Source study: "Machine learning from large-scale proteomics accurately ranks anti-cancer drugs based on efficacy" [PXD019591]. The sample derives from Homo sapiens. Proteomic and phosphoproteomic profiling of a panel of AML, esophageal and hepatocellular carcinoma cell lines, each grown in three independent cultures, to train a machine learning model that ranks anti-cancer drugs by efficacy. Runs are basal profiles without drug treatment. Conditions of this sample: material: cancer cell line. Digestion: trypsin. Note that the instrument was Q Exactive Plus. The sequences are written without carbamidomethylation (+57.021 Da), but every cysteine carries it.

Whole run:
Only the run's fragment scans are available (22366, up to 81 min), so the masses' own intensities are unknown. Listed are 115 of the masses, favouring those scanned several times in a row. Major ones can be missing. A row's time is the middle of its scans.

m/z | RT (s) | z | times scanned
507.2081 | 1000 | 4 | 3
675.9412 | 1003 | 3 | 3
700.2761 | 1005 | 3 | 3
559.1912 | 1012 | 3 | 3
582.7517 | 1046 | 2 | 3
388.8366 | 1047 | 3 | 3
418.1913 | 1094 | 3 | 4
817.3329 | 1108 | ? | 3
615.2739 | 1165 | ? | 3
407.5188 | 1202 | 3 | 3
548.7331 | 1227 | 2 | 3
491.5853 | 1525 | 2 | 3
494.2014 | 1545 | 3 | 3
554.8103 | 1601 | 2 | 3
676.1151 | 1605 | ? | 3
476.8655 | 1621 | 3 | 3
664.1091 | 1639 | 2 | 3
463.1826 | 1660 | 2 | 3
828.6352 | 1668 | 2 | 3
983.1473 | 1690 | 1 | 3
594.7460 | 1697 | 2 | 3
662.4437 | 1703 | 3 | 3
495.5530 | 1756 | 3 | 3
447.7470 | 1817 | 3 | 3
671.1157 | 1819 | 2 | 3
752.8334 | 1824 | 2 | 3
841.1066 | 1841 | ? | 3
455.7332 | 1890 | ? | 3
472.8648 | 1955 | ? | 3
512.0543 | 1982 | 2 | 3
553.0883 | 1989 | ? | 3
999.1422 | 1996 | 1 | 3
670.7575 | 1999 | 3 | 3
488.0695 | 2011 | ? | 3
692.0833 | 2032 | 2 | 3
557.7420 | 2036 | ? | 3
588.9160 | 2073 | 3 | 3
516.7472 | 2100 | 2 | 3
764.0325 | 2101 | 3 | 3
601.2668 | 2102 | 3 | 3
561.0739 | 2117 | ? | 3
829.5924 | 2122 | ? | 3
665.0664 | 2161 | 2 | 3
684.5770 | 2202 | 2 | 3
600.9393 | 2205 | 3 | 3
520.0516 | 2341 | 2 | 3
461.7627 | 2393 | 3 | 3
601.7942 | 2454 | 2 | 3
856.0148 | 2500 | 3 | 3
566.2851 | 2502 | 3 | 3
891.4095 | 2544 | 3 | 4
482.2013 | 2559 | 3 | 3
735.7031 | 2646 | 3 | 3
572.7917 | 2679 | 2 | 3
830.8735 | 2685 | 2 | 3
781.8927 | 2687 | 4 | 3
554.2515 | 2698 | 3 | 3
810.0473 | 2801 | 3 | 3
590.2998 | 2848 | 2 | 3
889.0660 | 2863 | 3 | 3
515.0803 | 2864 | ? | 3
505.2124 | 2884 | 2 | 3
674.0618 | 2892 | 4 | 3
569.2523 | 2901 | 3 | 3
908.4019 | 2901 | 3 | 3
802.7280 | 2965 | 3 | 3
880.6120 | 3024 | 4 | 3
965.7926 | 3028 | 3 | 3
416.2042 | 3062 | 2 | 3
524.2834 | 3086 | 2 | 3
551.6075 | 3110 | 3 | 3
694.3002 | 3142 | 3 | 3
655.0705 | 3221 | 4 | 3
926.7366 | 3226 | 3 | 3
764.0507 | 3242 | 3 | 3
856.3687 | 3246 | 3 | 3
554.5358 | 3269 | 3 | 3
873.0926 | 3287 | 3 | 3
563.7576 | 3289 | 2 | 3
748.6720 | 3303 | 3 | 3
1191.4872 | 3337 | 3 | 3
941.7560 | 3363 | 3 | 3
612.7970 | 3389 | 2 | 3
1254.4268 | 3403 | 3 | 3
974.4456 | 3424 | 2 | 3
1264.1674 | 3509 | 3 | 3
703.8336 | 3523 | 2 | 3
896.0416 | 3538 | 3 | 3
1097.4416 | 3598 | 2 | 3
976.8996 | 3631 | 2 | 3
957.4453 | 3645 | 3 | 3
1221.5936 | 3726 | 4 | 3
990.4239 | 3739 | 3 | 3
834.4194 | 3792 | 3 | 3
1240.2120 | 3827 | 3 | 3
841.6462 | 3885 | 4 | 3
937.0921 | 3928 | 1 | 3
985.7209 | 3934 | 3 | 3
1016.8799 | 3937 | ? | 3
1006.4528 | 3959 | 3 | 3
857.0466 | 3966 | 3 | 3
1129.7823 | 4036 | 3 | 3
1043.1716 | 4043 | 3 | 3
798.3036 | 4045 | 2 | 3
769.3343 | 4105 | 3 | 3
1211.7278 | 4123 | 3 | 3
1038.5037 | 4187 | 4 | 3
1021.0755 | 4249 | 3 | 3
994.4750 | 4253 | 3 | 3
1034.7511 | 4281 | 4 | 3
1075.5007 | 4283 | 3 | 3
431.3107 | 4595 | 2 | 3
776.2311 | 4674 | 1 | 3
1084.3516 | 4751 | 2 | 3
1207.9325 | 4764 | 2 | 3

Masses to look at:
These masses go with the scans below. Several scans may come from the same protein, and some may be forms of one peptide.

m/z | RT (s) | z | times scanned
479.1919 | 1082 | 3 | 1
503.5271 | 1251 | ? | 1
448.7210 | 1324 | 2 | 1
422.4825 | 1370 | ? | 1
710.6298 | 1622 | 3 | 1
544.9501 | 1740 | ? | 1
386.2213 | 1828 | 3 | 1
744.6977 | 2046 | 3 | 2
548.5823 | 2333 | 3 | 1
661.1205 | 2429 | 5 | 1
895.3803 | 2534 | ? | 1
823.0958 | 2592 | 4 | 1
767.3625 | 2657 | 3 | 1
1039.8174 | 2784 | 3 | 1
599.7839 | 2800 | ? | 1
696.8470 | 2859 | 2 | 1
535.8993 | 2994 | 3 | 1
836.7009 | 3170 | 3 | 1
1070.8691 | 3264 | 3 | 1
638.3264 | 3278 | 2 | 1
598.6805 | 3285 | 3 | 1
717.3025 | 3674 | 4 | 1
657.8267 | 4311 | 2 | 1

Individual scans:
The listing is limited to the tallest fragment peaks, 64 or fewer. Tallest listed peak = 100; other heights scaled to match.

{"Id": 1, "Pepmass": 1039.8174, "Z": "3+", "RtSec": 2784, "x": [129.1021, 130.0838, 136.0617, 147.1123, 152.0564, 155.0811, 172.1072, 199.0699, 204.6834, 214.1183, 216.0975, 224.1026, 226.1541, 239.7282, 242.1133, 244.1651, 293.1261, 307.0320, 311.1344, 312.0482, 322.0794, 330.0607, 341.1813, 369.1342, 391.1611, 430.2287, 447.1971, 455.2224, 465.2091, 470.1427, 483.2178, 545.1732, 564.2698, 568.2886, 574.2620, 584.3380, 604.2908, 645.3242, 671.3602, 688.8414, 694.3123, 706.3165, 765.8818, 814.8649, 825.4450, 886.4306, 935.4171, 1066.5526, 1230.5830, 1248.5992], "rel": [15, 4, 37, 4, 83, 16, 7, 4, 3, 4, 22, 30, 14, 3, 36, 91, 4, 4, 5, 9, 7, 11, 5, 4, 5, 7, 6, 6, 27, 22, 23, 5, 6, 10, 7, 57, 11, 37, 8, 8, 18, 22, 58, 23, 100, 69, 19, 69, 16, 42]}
Rank 1: TNLTSQSSTTNLPGSPGSPGS(ph)PGSPGSPGSVPK
Est. probability: 90%
Fragment ions:
147.1123	y1
244.1651	y2
584.3380	y6
825.4450	y9
1066.5526	y12
694.3123	y15^2
814.8649	y18^2
935.4171	y21^2
216.0975	b2
430.2287	b4
645.3242	b6
1248.5992	b12
129.1021	y1-H2O
130.0838	y1-NH3
226.1541	y2-H2O
568.2886	y13-H3PO4^2
688.8414	y16-H3PO4^2
765.8818	y18-H3PO4^2
886.4306	y21-H3PO4^2
199.0699	b2-NH3
1230.5830	b12-H2O
155.0811	internal PG
224.1026	internal PGS-H2O
242.1133	internal PGS
322.0794	internal PGS(ph)
341.1813	internal PGSV
483.2178	internal PGSPGS

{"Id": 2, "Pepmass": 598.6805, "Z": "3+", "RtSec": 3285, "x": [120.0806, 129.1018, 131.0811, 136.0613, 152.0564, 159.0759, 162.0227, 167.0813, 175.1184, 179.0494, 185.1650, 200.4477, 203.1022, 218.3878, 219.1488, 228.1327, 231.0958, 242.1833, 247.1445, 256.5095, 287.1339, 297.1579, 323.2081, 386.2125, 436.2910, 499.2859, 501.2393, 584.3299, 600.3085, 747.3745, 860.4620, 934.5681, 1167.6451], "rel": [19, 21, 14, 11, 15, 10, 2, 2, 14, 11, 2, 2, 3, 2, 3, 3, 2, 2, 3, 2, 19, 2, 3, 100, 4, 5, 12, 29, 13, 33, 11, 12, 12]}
Rank 1: SAQVIKPPLIFVDPNR
Est. probability: 99%
Fragment ions:
175.1184	y1
386.2125	y3
501.2393	y4
600.3085	y5
747.3745	y6
860.4620	y7
1167.6451	y10
584.3299	y10^2
159.0759	b2
287.1339	b3
499.2859	b5
934.5681	b9
131.0811	a2
219.1488	internal FV-CO
228.1327	internal QV
242.1833	internal IK
247.1445	internal FV
323.2081	internal KPP
436.2910	internal IKPP
120.0806	F immonium

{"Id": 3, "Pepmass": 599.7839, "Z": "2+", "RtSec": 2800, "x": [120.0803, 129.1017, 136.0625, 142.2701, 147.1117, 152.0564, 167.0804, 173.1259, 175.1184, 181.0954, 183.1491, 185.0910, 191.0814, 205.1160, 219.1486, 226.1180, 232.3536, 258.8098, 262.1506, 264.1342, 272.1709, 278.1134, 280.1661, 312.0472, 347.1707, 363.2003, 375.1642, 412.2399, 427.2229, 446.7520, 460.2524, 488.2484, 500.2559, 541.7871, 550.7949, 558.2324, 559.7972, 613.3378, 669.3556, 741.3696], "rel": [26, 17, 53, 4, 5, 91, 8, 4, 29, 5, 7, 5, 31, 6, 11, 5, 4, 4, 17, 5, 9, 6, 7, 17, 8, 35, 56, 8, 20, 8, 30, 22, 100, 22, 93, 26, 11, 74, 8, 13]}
Rank 1: (pyro)-QPS(ph)PLLHTSR
Est. probability: 99%
Fragment ions:
175.1184	y1
262.1506	y2
363.2003	y3
500.2559	y4
613.3378	y5
412.2399	y7^2
446.7520	y8-H3PO4^2
191.0814	b2-H2O
278.1134	b3-H3PO4
375.1642	b4-H3PO4
488.2484	b5-H3PO4
181.0954	a2
550.7949	prec-H3PO4^2

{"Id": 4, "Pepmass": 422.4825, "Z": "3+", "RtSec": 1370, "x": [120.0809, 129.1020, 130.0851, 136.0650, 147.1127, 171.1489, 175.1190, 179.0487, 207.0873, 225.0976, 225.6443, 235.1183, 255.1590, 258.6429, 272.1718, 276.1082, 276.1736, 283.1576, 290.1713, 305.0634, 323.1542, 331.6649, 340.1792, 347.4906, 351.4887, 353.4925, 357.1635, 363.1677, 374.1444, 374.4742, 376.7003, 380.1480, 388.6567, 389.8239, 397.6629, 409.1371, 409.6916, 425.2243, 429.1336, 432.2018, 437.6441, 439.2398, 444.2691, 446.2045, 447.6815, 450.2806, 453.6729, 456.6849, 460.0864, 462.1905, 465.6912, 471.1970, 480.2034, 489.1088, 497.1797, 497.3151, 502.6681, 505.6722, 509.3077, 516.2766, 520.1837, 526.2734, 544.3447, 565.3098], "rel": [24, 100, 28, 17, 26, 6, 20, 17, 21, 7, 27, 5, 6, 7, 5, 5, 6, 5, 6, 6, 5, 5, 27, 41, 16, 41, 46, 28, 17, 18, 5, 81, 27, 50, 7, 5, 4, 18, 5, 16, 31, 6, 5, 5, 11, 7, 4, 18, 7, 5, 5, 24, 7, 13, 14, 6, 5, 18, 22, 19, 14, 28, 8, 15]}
Rank 1: S(ph)HS(ph)DNDRFK
Est. probability: 99%
Fragment ions:
147.1127	y1
450.2806	y3
225.6443	y3^2
565.3098	y4
283.1576	y4^2
340.1792	y5^2
305.0634	b2
129.1020	y1-H2O
130.0851	y1-NH3
331.6649	y5-NH3^2
432.2018	y7-H3PO4^2
207.0873	b2-H3PO4
489.1088	b4-H3PO4
437.6441	b7-H3PO4^2
389.8239	prec-H3PO4^3
120.0809	F immonium

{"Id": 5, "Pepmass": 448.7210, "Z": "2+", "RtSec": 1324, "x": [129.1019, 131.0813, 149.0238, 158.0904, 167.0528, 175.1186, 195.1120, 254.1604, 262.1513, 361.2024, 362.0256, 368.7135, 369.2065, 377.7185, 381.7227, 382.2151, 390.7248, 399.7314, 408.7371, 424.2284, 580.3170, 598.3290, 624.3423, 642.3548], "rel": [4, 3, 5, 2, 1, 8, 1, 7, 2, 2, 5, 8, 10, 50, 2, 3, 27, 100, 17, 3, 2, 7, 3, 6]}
Rank 1: RPTS(ph)LSR
Est. probability: 55%
Could also be: RPT(ph)SLSR 30%; other 15%
The site of the modification is ambiguous.
Fragment ions, assuming the first:
175.1186	y1
262.1513	y2
254.1604	b2
158.0904	y1-NH3
642.3548	y6-H3PO4
424.2284	b4-H3PO4
624.3423	b6-H3PO4
399.7314	prec-H3PO4^2

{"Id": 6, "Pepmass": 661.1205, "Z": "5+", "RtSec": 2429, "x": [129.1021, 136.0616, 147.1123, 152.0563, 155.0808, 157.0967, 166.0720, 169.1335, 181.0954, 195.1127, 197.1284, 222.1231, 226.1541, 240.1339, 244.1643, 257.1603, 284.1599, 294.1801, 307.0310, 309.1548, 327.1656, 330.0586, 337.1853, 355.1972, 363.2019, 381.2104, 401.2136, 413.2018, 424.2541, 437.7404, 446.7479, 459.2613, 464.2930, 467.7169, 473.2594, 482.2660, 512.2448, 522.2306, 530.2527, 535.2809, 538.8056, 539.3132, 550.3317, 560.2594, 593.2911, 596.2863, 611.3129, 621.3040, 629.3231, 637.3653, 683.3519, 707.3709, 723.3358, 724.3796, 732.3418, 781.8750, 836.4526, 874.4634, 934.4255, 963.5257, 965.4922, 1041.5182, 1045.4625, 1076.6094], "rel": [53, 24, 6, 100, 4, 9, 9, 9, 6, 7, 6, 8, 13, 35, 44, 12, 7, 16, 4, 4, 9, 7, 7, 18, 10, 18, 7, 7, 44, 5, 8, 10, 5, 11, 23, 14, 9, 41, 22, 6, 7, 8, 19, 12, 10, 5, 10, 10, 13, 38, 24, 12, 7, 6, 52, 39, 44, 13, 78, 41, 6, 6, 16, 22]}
Rank 1: no peptide assigned

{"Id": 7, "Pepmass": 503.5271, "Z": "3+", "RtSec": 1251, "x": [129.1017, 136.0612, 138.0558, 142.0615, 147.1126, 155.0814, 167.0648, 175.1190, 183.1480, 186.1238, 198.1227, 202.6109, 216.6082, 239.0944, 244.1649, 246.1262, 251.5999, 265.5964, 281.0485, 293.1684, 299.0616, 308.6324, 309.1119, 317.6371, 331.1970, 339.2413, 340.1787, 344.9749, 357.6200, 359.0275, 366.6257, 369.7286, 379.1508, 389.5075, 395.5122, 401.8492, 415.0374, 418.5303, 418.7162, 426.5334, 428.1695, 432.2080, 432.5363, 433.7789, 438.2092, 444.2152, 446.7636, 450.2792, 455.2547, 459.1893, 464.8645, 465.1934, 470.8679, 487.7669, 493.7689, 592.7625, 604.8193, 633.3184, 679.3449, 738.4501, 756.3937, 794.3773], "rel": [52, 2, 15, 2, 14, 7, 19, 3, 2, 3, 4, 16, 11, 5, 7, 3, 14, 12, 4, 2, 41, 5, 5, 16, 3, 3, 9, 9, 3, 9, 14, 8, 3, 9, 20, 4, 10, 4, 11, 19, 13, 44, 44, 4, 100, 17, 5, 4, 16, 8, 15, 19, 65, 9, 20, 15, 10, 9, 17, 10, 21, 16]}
Against scan 4, the neutral mass is about 243.13 Da heavier. Recurring here: that scan's y1, y3 and y5^2.
Rank 1: S(ph)RSHS(ph)DNDRFK
Est. probability: 60%
Could also be: SRS(ph)HS(ph)DNDRFK 20%; S(ph)RS(ph)HSDNDRFK 20%
The site of the modification is ambiguous.
Fragment ions, assuming the first:
147.1126	y1
450.2792	y3
679.3449	y5
340.1787	y5^2
794.3773	y6
129.1017	y1-H2O
432.2080	y7-H3PO4^2
265.5964	b4-H2O^2
309.1119	b5-H3PO4^2
366.6257	b6-H3PO4^2
470.8679	prec-H3PO4^3

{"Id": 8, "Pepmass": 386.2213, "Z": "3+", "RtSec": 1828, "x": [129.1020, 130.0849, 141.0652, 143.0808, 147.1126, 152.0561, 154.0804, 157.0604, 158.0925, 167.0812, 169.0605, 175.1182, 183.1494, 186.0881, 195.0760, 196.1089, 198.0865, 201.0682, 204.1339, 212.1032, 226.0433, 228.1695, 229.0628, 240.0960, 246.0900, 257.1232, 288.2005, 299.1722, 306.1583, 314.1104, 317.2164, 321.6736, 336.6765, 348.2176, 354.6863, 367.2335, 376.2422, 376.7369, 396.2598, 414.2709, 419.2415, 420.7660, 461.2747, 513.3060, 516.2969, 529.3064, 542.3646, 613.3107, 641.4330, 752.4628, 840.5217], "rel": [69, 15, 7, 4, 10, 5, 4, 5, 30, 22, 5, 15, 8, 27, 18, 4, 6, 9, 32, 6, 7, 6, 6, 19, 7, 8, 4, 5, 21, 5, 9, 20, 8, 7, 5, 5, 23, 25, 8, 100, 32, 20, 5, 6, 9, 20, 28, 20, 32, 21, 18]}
Rank 1: MNAAQVKPLGK
Est. probability: 99%
Fragment ions:
147.1126	y1
204.1339	y2
317.2164	y3
414.2709	y4
542.3646	y5
641.4330	y6
840.5217	y8
420.7660	y8^2
513.3060	y10^2
246.0900	b2
129.1020	y1-H2O
130.0849	y1-NH3
396.2598	y4-H2O
752.4628	y7-NH3
376.7369	y7-NH3^2
229.0628	b2-NH3
143.0808	internal AA
158.0925	internal NA-CO
186.0881	internal NA
228.1695	internal VK
257.1232	internal NAA
299.1722	internal AQV

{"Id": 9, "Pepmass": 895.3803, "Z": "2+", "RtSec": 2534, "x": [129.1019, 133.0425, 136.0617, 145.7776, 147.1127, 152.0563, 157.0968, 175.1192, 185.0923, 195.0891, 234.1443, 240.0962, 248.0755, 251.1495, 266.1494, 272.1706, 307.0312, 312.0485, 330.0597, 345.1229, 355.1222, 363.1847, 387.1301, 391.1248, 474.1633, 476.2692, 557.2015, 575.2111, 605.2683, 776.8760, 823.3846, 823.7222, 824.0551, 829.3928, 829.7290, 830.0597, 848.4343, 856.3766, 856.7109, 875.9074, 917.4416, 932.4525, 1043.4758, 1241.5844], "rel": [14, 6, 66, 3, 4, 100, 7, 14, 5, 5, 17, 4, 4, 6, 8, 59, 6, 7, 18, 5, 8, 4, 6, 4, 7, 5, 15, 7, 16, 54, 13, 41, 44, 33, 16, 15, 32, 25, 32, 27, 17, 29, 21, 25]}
Rank 1: SPCETISS(ph)PSSTLESK
Est. probability: 80%
Could also be: SPCETIS(ph)SPSSTLESK 10%
The site of the modification is ambiguous.
Fragment ions, assuming the first:
147.1127	y1
234.1443	y2
363.1847	y3
476.2692	y4
848.4343	y8
185.0923	b2
345.1229	b3
474.1633	b4
575.2111	b5
129.1019	y1-H2O
557.2015	b5-H2O
157.0968	a2
133.0425	C(cam) immonium

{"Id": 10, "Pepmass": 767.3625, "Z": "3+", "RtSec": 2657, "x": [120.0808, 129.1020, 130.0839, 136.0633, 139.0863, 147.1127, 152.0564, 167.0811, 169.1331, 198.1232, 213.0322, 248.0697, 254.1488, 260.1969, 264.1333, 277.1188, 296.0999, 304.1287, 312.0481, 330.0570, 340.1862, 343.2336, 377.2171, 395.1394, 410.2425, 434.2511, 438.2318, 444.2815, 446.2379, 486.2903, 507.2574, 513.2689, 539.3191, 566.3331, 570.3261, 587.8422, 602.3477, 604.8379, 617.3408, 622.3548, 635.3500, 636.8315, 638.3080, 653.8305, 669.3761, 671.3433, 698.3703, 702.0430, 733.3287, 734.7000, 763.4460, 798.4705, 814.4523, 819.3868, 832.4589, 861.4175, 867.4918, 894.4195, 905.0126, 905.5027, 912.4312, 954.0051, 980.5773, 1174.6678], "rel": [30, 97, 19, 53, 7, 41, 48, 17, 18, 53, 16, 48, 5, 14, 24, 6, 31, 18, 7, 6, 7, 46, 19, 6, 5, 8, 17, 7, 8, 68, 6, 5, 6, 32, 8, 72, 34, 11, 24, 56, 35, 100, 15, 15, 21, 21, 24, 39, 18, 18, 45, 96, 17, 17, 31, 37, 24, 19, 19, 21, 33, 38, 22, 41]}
Rank 1: KS(ph)PSGPVKS(ph)PPLS(ph)PVGTTPVK
Est. probability: 99%
Fragment ions:
147.1127	y1
343.2336	y3
444.2815	y4
602.3477	y6
798.4705	y8
636.8315	y12^2
296.0999	b2
733.3287	b7
861.4175	b8
129.1020	y1-H2O
130.0839	y1-NH3
867.4918	y9-H3PO4
434.2511	y9-H3PO4^2
980.5773	y10-H3PO4
539.3191	y11-H3PO4^2
587.8422	y12-H3PO4^2
671.3433	y13-H3PO4^2
954.0051	y19-H3PO4^2
198.1232	b2-H3PO4
635.3500	b7-H3PO4
763.4460	b8-H3PO4
734.7000	prec-H3PO4^3
254.1488	internal GPV
438.2318	internal PSGPV

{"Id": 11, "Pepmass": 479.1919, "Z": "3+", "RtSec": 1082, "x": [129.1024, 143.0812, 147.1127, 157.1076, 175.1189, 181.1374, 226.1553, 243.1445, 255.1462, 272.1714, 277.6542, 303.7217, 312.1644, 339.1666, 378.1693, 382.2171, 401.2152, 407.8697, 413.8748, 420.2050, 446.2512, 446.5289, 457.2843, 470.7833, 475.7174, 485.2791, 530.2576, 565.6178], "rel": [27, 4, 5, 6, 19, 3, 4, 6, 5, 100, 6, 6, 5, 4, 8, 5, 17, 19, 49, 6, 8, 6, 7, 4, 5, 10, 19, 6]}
Rank 1: RKEAS(ph)SS(ph)EEPR
Est. probability: 55%
Could also be: RKEAS(ph)S(ph)SEEPR 30%; RKEASS(ph)S(ph)EEPR 10%
The site of the modification is ambiguous.
Fragment ions, assuming the first:
175.1189	y1
272.1714	y2
401.2152	y3
530.2576	y4
485.2791	b4
243.1445	b4^2
157.1076	y1-H2O
255.1462	y2-NH3
277.6542	b5-H3PO4^2
457.2843	a4
446.5289	prec-H3PO4^3

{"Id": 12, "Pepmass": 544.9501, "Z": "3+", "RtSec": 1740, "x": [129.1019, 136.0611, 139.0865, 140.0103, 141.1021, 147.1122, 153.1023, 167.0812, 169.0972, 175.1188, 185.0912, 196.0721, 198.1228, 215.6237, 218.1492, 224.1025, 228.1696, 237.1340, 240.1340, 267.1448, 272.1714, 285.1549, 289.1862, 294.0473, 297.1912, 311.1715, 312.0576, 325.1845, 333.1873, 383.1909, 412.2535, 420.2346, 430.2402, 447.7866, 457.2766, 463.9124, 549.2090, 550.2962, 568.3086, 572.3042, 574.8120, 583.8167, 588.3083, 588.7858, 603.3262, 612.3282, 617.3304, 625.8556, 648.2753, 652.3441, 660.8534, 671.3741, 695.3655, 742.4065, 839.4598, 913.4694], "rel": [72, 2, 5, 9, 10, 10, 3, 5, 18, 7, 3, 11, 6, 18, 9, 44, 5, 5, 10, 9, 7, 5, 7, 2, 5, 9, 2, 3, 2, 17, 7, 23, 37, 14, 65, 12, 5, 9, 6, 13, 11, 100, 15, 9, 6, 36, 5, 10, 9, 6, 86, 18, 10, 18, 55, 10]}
Rank 1: KSS(ph)PSVKPAVDPAAAK
Est. probability: 55%
Could also be: KS(ph)SPSVKPAVDPAAAK 45%
The site of the modification is ambiguous.
Fragment ions, assuming the first:
147.1122	y1
218.1492	y2
289.1862	y3
457.2766	y5
572.3042	y6
671.3741	y7
742.4065	y8
839.4598	y9
420.2346	y9^2
625.8556	y13^2
588.7858	b11^2
129.1019	y1-H2O
198.1228	b2-H2O
285.1549	b3-H3PO4
549.2090	b5-H2O
568.3086	b6-H3PO4
648.2753	b6-H2O
240.1340	internal PAA
297.1912	internal KPA
311.1715	internal PAAA
383.1909	internal PAVD
412.2535	internal PSVK

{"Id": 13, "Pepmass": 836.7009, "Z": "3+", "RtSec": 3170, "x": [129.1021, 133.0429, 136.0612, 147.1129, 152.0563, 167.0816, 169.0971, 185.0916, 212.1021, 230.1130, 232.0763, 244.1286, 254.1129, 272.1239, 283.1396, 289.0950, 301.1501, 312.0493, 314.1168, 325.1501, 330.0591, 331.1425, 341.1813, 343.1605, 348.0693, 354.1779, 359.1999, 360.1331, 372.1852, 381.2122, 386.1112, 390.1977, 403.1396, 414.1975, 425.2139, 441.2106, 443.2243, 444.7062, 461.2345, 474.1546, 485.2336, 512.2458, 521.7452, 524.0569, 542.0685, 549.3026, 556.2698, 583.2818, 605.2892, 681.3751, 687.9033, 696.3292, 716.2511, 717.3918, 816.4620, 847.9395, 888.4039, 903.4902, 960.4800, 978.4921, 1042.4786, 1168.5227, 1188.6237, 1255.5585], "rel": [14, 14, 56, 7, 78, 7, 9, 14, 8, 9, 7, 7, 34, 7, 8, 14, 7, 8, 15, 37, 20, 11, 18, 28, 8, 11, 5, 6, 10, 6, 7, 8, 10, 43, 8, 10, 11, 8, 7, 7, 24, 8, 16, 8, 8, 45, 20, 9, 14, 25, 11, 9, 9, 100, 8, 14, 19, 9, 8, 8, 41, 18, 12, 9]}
Rank 1: unknown

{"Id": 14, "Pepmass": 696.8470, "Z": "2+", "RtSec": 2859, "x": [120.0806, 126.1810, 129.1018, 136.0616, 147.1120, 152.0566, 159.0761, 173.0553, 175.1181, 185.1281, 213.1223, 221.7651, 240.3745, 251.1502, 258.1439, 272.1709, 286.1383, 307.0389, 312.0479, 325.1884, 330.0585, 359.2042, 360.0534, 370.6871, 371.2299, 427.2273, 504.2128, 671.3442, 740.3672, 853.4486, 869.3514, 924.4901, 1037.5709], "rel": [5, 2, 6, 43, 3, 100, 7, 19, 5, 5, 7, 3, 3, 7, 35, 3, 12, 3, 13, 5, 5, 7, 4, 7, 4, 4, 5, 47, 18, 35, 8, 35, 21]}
Rank 1: SAVLALS(ph)PSQSPR
Est. probability: 99%
Fragment ions:
175.1181	y1
272.1709	y2
359.2042	y3
671.3442	y6
159.0761	b2
258.1439	b3
371.2299	b4
740.3672	y7-H3PO4
370.6871	y7-H3PO4^2
853.4486	y8-H3PO4
427.2273	y8-H3PO4^2
924.4901	y9-H3PO4
1037.5709	y10-H3PO4
185.1281	internal LA

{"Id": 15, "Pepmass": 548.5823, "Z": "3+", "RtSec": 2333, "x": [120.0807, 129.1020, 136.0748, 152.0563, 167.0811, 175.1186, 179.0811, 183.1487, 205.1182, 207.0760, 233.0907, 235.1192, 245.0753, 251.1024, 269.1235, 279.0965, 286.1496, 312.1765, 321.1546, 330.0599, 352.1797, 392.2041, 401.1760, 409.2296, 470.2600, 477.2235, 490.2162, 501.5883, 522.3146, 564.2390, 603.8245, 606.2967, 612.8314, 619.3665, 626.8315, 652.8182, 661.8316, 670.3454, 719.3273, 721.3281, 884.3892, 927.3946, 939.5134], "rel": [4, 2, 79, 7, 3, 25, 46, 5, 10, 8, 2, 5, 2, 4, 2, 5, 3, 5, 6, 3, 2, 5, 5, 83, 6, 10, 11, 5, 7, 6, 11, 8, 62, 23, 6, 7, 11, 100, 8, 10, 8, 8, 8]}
Rank 1: no reliable match

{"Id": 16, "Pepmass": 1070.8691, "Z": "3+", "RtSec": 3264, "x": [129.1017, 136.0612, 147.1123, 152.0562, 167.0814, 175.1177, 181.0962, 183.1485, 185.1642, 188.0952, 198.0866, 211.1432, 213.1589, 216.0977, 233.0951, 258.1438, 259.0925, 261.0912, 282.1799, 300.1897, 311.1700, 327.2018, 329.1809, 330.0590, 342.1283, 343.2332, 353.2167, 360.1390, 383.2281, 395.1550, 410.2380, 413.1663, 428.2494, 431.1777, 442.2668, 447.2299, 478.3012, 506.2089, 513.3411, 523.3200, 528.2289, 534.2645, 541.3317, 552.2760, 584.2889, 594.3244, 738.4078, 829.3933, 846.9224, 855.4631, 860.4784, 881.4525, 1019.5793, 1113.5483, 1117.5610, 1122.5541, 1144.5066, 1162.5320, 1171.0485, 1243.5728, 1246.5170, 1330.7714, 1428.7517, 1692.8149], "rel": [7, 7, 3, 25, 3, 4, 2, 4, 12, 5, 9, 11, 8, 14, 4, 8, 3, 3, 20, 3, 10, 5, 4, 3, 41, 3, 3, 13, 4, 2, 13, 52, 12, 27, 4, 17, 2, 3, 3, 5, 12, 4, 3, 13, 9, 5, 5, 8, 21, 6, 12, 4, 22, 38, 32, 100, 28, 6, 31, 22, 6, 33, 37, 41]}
Rank 1: LVNTLNTIPSLGQS(ph)PGPVVVSNNSSAHGSQR
Est. probability: 65%
Could also be: LVNTLNTIPS(ph)LGQSPGPVVVSNNSSAHGSQR 25%
The site of the modification is ambiguous.
Fragment ions, assuming the first:
175.1177	y1
447.2299	y4
584.2889	y5
829.3933	y8
1144.5066	y11
1243.5728	y12
846.9224	y17^2
213.1589	b2
327.2018	b3
428.2494	b4
541.3317	b5
1122.5541	y23-H3PO4^2
1162.5320	y23-H2O^2
410.2380	b4-H2O
523.3200	b5-H2O
738.4078	b7-H2O
185.1642	a2
513.3411	a5
258.1438	internal SLG
311.1700	internal NTL-H2O
329.1809	internal NTL
353.2167	internal GPVV
442.2668	internal LNTI

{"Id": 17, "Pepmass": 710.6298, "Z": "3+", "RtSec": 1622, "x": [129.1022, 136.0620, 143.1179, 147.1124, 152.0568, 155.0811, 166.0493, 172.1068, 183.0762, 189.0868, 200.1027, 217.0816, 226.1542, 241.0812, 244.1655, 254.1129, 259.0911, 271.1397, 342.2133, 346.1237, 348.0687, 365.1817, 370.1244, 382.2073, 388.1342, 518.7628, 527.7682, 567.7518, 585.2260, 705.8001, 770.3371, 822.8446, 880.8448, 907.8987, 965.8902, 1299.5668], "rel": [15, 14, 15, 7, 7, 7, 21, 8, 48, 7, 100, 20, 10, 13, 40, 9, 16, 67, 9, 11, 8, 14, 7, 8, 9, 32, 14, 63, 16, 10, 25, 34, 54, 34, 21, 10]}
Rank 1: AQAVSEEEEEEEGKSSS(ph)PK
Est. probability: 65%
Could also be: AQAVSEEEEEEEGKS(ph)SSPK 15%; AQAVSEEEEEEEGKSS(ph)SPK 10%
The site of the modification is ambiguous.
Fragment ions, assuming the first:
147.1124	y1
244.1655	y2
585.2260	y5
770.3371	y7
880.8448	y15^2
965.8902	y17^2
200.1027	b2
271.1397	b3
129.1022	y1-H2O
226.1542	y2-H2O
183.0762	b2-NH3
254.1129	b3-NH3
172.1068	a2
189.0868	internal SE-CO
217.0816	internal SE
241.0812	internal EE-H2O
259.0911	internal EE
346.1237	internal SEE
370.1244	internal EEE-H2O
388.1342	internal EEE

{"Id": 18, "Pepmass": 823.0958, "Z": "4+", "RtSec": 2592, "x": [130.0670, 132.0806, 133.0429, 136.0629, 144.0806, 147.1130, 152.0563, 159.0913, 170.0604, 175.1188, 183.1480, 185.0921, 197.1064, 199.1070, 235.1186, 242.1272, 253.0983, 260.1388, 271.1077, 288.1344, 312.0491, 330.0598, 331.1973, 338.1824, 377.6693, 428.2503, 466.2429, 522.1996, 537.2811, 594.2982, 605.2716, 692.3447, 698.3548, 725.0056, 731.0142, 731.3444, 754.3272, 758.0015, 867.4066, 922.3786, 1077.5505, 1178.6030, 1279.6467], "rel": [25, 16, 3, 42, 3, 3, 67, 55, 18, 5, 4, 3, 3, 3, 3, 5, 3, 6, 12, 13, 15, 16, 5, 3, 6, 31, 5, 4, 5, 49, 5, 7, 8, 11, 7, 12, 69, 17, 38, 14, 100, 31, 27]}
Rank 1: WTEGQS(ph)NHSTGYESDNHTTPILCGAQYR
Est. probability: 40%
Could also be: WTEGQSNHSTGYES(ph)DNHTTPILCGAQYR 20%; WTEGQSNHS(ph)TGYESDNHTTPILCGAQYR 15%; WTEGQSNHST(ph)GYESDNHTTPILCGAQYR 10%; other 15%
The site of the modification is ambiguous.
Fragment ions, assuming the first:
175.1188	y1
338.1824	y2
466.2429	y3
537.2811	y4
594.2982	y5
754.3272	y6
377.6693	y6^2
867.4066	y7
1077.5505	y9
1178.6030	y10
1279.6467	y11
288.1344	b2
922.3786	b8-H3PO4
260.1388	a2
199.1070	internal TP
133.0429	C(cam) immonium
159.0913	W immonium

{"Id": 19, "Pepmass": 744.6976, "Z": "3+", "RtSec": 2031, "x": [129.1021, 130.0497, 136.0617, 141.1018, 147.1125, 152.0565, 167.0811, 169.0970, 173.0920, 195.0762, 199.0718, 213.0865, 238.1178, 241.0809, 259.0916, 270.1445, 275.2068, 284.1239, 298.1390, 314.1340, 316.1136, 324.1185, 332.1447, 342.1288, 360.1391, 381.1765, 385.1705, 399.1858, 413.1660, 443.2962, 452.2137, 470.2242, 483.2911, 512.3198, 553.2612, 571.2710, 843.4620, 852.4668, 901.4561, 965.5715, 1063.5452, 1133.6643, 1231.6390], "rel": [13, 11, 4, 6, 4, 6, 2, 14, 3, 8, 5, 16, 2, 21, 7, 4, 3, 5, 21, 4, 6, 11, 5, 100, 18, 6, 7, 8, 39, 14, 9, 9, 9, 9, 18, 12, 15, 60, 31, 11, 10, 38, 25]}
Rank 1: (ac)-SETAPAETATPAPVEKS(ph)PAKK
Est. probability: 99%
Fragment ions:
147.1125	y1
275.2068	y2
443.2962	y4
1063.5452	y9
1231.6390	y11
901.4561	y17^2
130.0497	b1
259.0916	b2
360.1391	b3
129.1021	y1-H2O
512.3198	y5-H3PO4
965.5715	y9-H3PO4
483.2911	y9-H3PO4^2
1133.6643	y11-H3PO4
852.4668	y17-H3PO4^2
241.0809	b2-H2O
342.1288	b3-H2O
413.1660	b4-H2O
332.1447	a3
141.1018	internal AP-CO
169.0970	internal AP
173.0920	internal TA
270.1445	internal TAP
298.1390	internal PAE
399.1858	internal ETAP
470.2242	internal PAETA
571.2710	internal PAETAT

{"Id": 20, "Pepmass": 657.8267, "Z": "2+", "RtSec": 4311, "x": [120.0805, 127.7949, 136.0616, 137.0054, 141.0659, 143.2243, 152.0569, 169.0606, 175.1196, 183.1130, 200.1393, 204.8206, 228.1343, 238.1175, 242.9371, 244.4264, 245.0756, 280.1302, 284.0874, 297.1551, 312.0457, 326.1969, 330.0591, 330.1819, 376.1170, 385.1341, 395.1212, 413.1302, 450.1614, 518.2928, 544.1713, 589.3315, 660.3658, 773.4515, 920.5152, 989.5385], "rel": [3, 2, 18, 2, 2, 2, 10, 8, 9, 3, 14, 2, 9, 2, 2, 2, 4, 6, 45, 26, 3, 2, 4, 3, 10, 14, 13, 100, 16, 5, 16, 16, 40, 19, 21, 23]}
Rank 1: NLS(ph)FIAALTER
Est. probability: 99%
Fragment ions:
175.1196	y1
518.2928	y4
589.3315	y5
660.3658	y6
773.4515	y7
920.5152	y8
228.1343	b2
989.5385	y9-H3PO4
297.1551	b3-H3PO4
200.1393	a2
120.0805	F immonium

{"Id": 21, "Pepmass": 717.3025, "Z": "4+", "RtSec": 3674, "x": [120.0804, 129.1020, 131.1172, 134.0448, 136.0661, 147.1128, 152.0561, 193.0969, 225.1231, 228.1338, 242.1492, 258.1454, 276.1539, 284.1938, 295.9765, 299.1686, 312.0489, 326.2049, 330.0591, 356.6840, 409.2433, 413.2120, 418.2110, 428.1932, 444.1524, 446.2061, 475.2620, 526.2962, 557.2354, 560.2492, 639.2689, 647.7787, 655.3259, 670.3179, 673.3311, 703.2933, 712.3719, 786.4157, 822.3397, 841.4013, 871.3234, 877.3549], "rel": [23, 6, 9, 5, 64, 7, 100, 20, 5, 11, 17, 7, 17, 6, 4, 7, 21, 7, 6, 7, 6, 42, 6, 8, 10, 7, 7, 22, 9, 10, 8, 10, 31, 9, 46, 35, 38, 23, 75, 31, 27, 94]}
Rank 1: VQSGMGLILQGYES(ph)GS(ph)EEEGEIHEK
Est. probability: 35%
Could also be: VQSGMGLILQGY(ph)ES(ph)GSEEEGEIHEK 30%; VQSGMGLILQGY(ph)ESGS(ph)EEEGEIHEK 25%
The site of the modification is ambiguous.
Fragment ions, assuming the first:
147.1128	y1
276.1539	y2
413.2120	y3
526.2962	y4
356.6840	y6^2
841.4013	y7
228.1338	b2
560.2492	b6
673.3311	b7
786.4157	b8
129.1020	y1-H2O
258.1454	y2-H2O
871.3234	y15-H3PO4^2
655.3259	b7-H2O
284.1938	internal GLI
299.1686	internal LQG

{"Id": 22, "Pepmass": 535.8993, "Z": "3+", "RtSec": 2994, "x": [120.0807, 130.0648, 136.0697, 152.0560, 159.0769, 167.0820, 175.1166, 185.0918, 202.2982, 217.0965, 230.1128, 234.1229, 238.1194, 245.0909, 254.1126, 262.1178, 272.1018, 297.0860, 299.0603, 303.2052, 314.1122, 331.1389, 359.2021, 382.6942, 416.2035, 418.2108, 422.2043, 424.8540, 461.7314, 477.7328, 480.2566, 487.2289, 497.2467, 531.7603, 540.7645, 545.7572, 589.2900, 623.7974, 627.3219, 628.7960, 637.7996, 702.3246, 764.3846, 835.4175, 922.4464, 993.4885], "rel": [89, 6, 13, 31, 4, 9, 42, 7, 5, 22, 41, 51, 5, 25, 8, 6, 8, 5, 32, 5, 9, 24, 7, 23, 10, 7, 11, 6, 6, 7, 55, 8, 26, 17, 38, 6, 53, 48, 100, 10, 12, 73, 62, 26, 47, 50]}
Rank 1: NFS(ph)PSASAHFSFAR
Est. probability: 99%
Fragment ions:
175.1166	y1
480.2566	y4
627.3219	y5
764.3846	y6
382.6942	y6^2
835.4175	y7
418.2108	y7^2
922.4464	y8
461.7314	y8^2
993.4885	y9
497.2467	y9^2
540.7645	y10^2
589.2900	y11^2
262.1178	b2
531.7603	y10-H2O^2
623.7974	y12-H3PO4^2
245.0909	b2-NH3
331.1389	b3-H3PO4
234.1229	a2
159.0769	internal SA
167.0820	internal PS-H2O
185.0918	internal PS
230.1128	internal ASA
120.0807	F immonium

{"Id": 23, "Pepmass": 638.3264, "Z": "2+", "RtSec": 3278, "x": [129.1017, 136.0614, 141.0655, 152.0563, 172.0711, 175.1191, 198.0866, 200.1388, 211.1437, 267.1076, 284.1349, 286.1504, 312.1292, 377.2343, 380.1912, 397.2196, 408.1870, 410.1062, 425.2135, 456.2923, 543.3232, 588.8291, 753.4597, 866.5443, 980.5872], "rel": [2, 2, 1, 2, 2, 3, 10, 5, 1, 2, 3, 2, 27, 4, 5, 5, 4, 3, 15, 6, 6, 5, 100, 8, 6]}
Rank 1: S(ph)AGNIPLSPLAR
Est. probability: 99%
Fragment ions:
175.1191	y1
456.2923	y4
543.3232	y5
753.4597	y7
377.2343	y7^2
866.5443	y8
980.5872	y9
410.1062	b4
141.0655	b2-H3PO4
198.0866	b3-H3PO4
312.1292	b4-H3PO4
425.2135	b5-H3PO4
172.0711	internal GN
211.1437	internal IP

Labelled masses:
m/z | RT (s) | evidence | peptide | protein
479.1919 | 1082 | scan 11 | RKEAS(ph)SS(ph)EEPR (site uncertain) | NKTR
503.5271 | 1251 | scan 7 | S(ph)RSHS(ph)DNDRFK (site uncertain) | SRSF10
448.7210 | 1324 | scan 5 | RPTS(ph)LSR (site uncertain) | ARHGAP45
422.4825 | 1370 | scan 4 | S(ph)HS(ph)DNDRFK | SRSF10
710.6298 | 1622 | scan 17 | AQAVSEEEEEEEGKSSS(ph)PK (site uncertain) | DDX24
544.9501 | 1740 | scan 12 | KSS(ph)PSVKPAVDPAAAK (site uncertain) | CIAPIN1
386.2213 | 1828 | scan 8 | MNAAQVKPLGK | TCOF1
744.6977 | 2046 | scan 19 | (ac)-SETAPAETATPAPVEKS(ph)PAKK | H1-5
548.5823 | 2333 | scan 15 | unknown | -
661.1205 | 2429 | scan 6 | unknown | -
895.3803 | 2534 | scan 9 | SPCETISS(ph)PSSTLESK (site uncertain) | TANC1
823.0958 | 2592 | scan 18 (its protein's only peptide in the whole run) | WTEGQS(ph)NHSTGYESDNHTTPILCGAQYR (site uncertain) | WT1 (rests on one peptide)
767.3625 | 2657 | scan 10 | KS(ph)PSGPVKS(ph)PPLS(ph)PVGTTPVK | C2orf49
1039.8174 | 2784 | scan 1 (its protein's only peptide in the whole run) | TNLTSQSSTTNLPGSPGSPGS(ph)PGSPGSPGSVPK | PPP4R3A (rests on one peptide)
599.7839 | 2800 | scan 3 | (pyro)-QPS(ph)PLLHTSR | MAST4
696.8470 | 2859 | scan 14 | SAVLALS(ph)PSQSPR | KMT2D
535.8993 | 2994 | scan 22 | NFS(ph)PSASAHFSFAR | MAST4
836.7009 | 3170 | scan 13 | unknown | -
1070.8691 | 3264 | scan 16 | LVNTLNTIPSLGQS(ph)PGPVVVSNNSSAHGSQR (site uncertain) | POGZ
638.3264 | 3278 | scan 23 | S(ph)AGNIPLSPLAR | MAST4
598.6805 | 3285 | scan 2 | SAQVIKPPLIFVDPNR | TCOF1
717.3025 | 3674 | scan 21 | VQSGMGLILQGYES(ph)GS(ph)EEEGEIHEK (site uncertain) | PRP4K
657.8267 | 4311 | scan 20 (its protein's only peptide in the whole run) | NLS(ph)FIAALTER | PPP1R3E (rests on one peptide)

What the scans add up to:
- Scans 2 and 8: 2 peptides of Treacle protein (TCOF1, Q13428). These scans cover residues 492-502 and 951-966 of its 1488 residues.
- Scans 3, 22 and 23: 3 peptides of Microtubule-associated serine/threonine-protein kinase 4 (MAST4, O15021). These scans cover residues 264-277, 1273-1282 and 1370-1381 of its 2623 residues.
- Scans 4 and 7: 2 peptides of Serine/arginine-rich splicing factor 10 (SRSF10, O75494). These scans cover residues 156-166 of its 262 residues.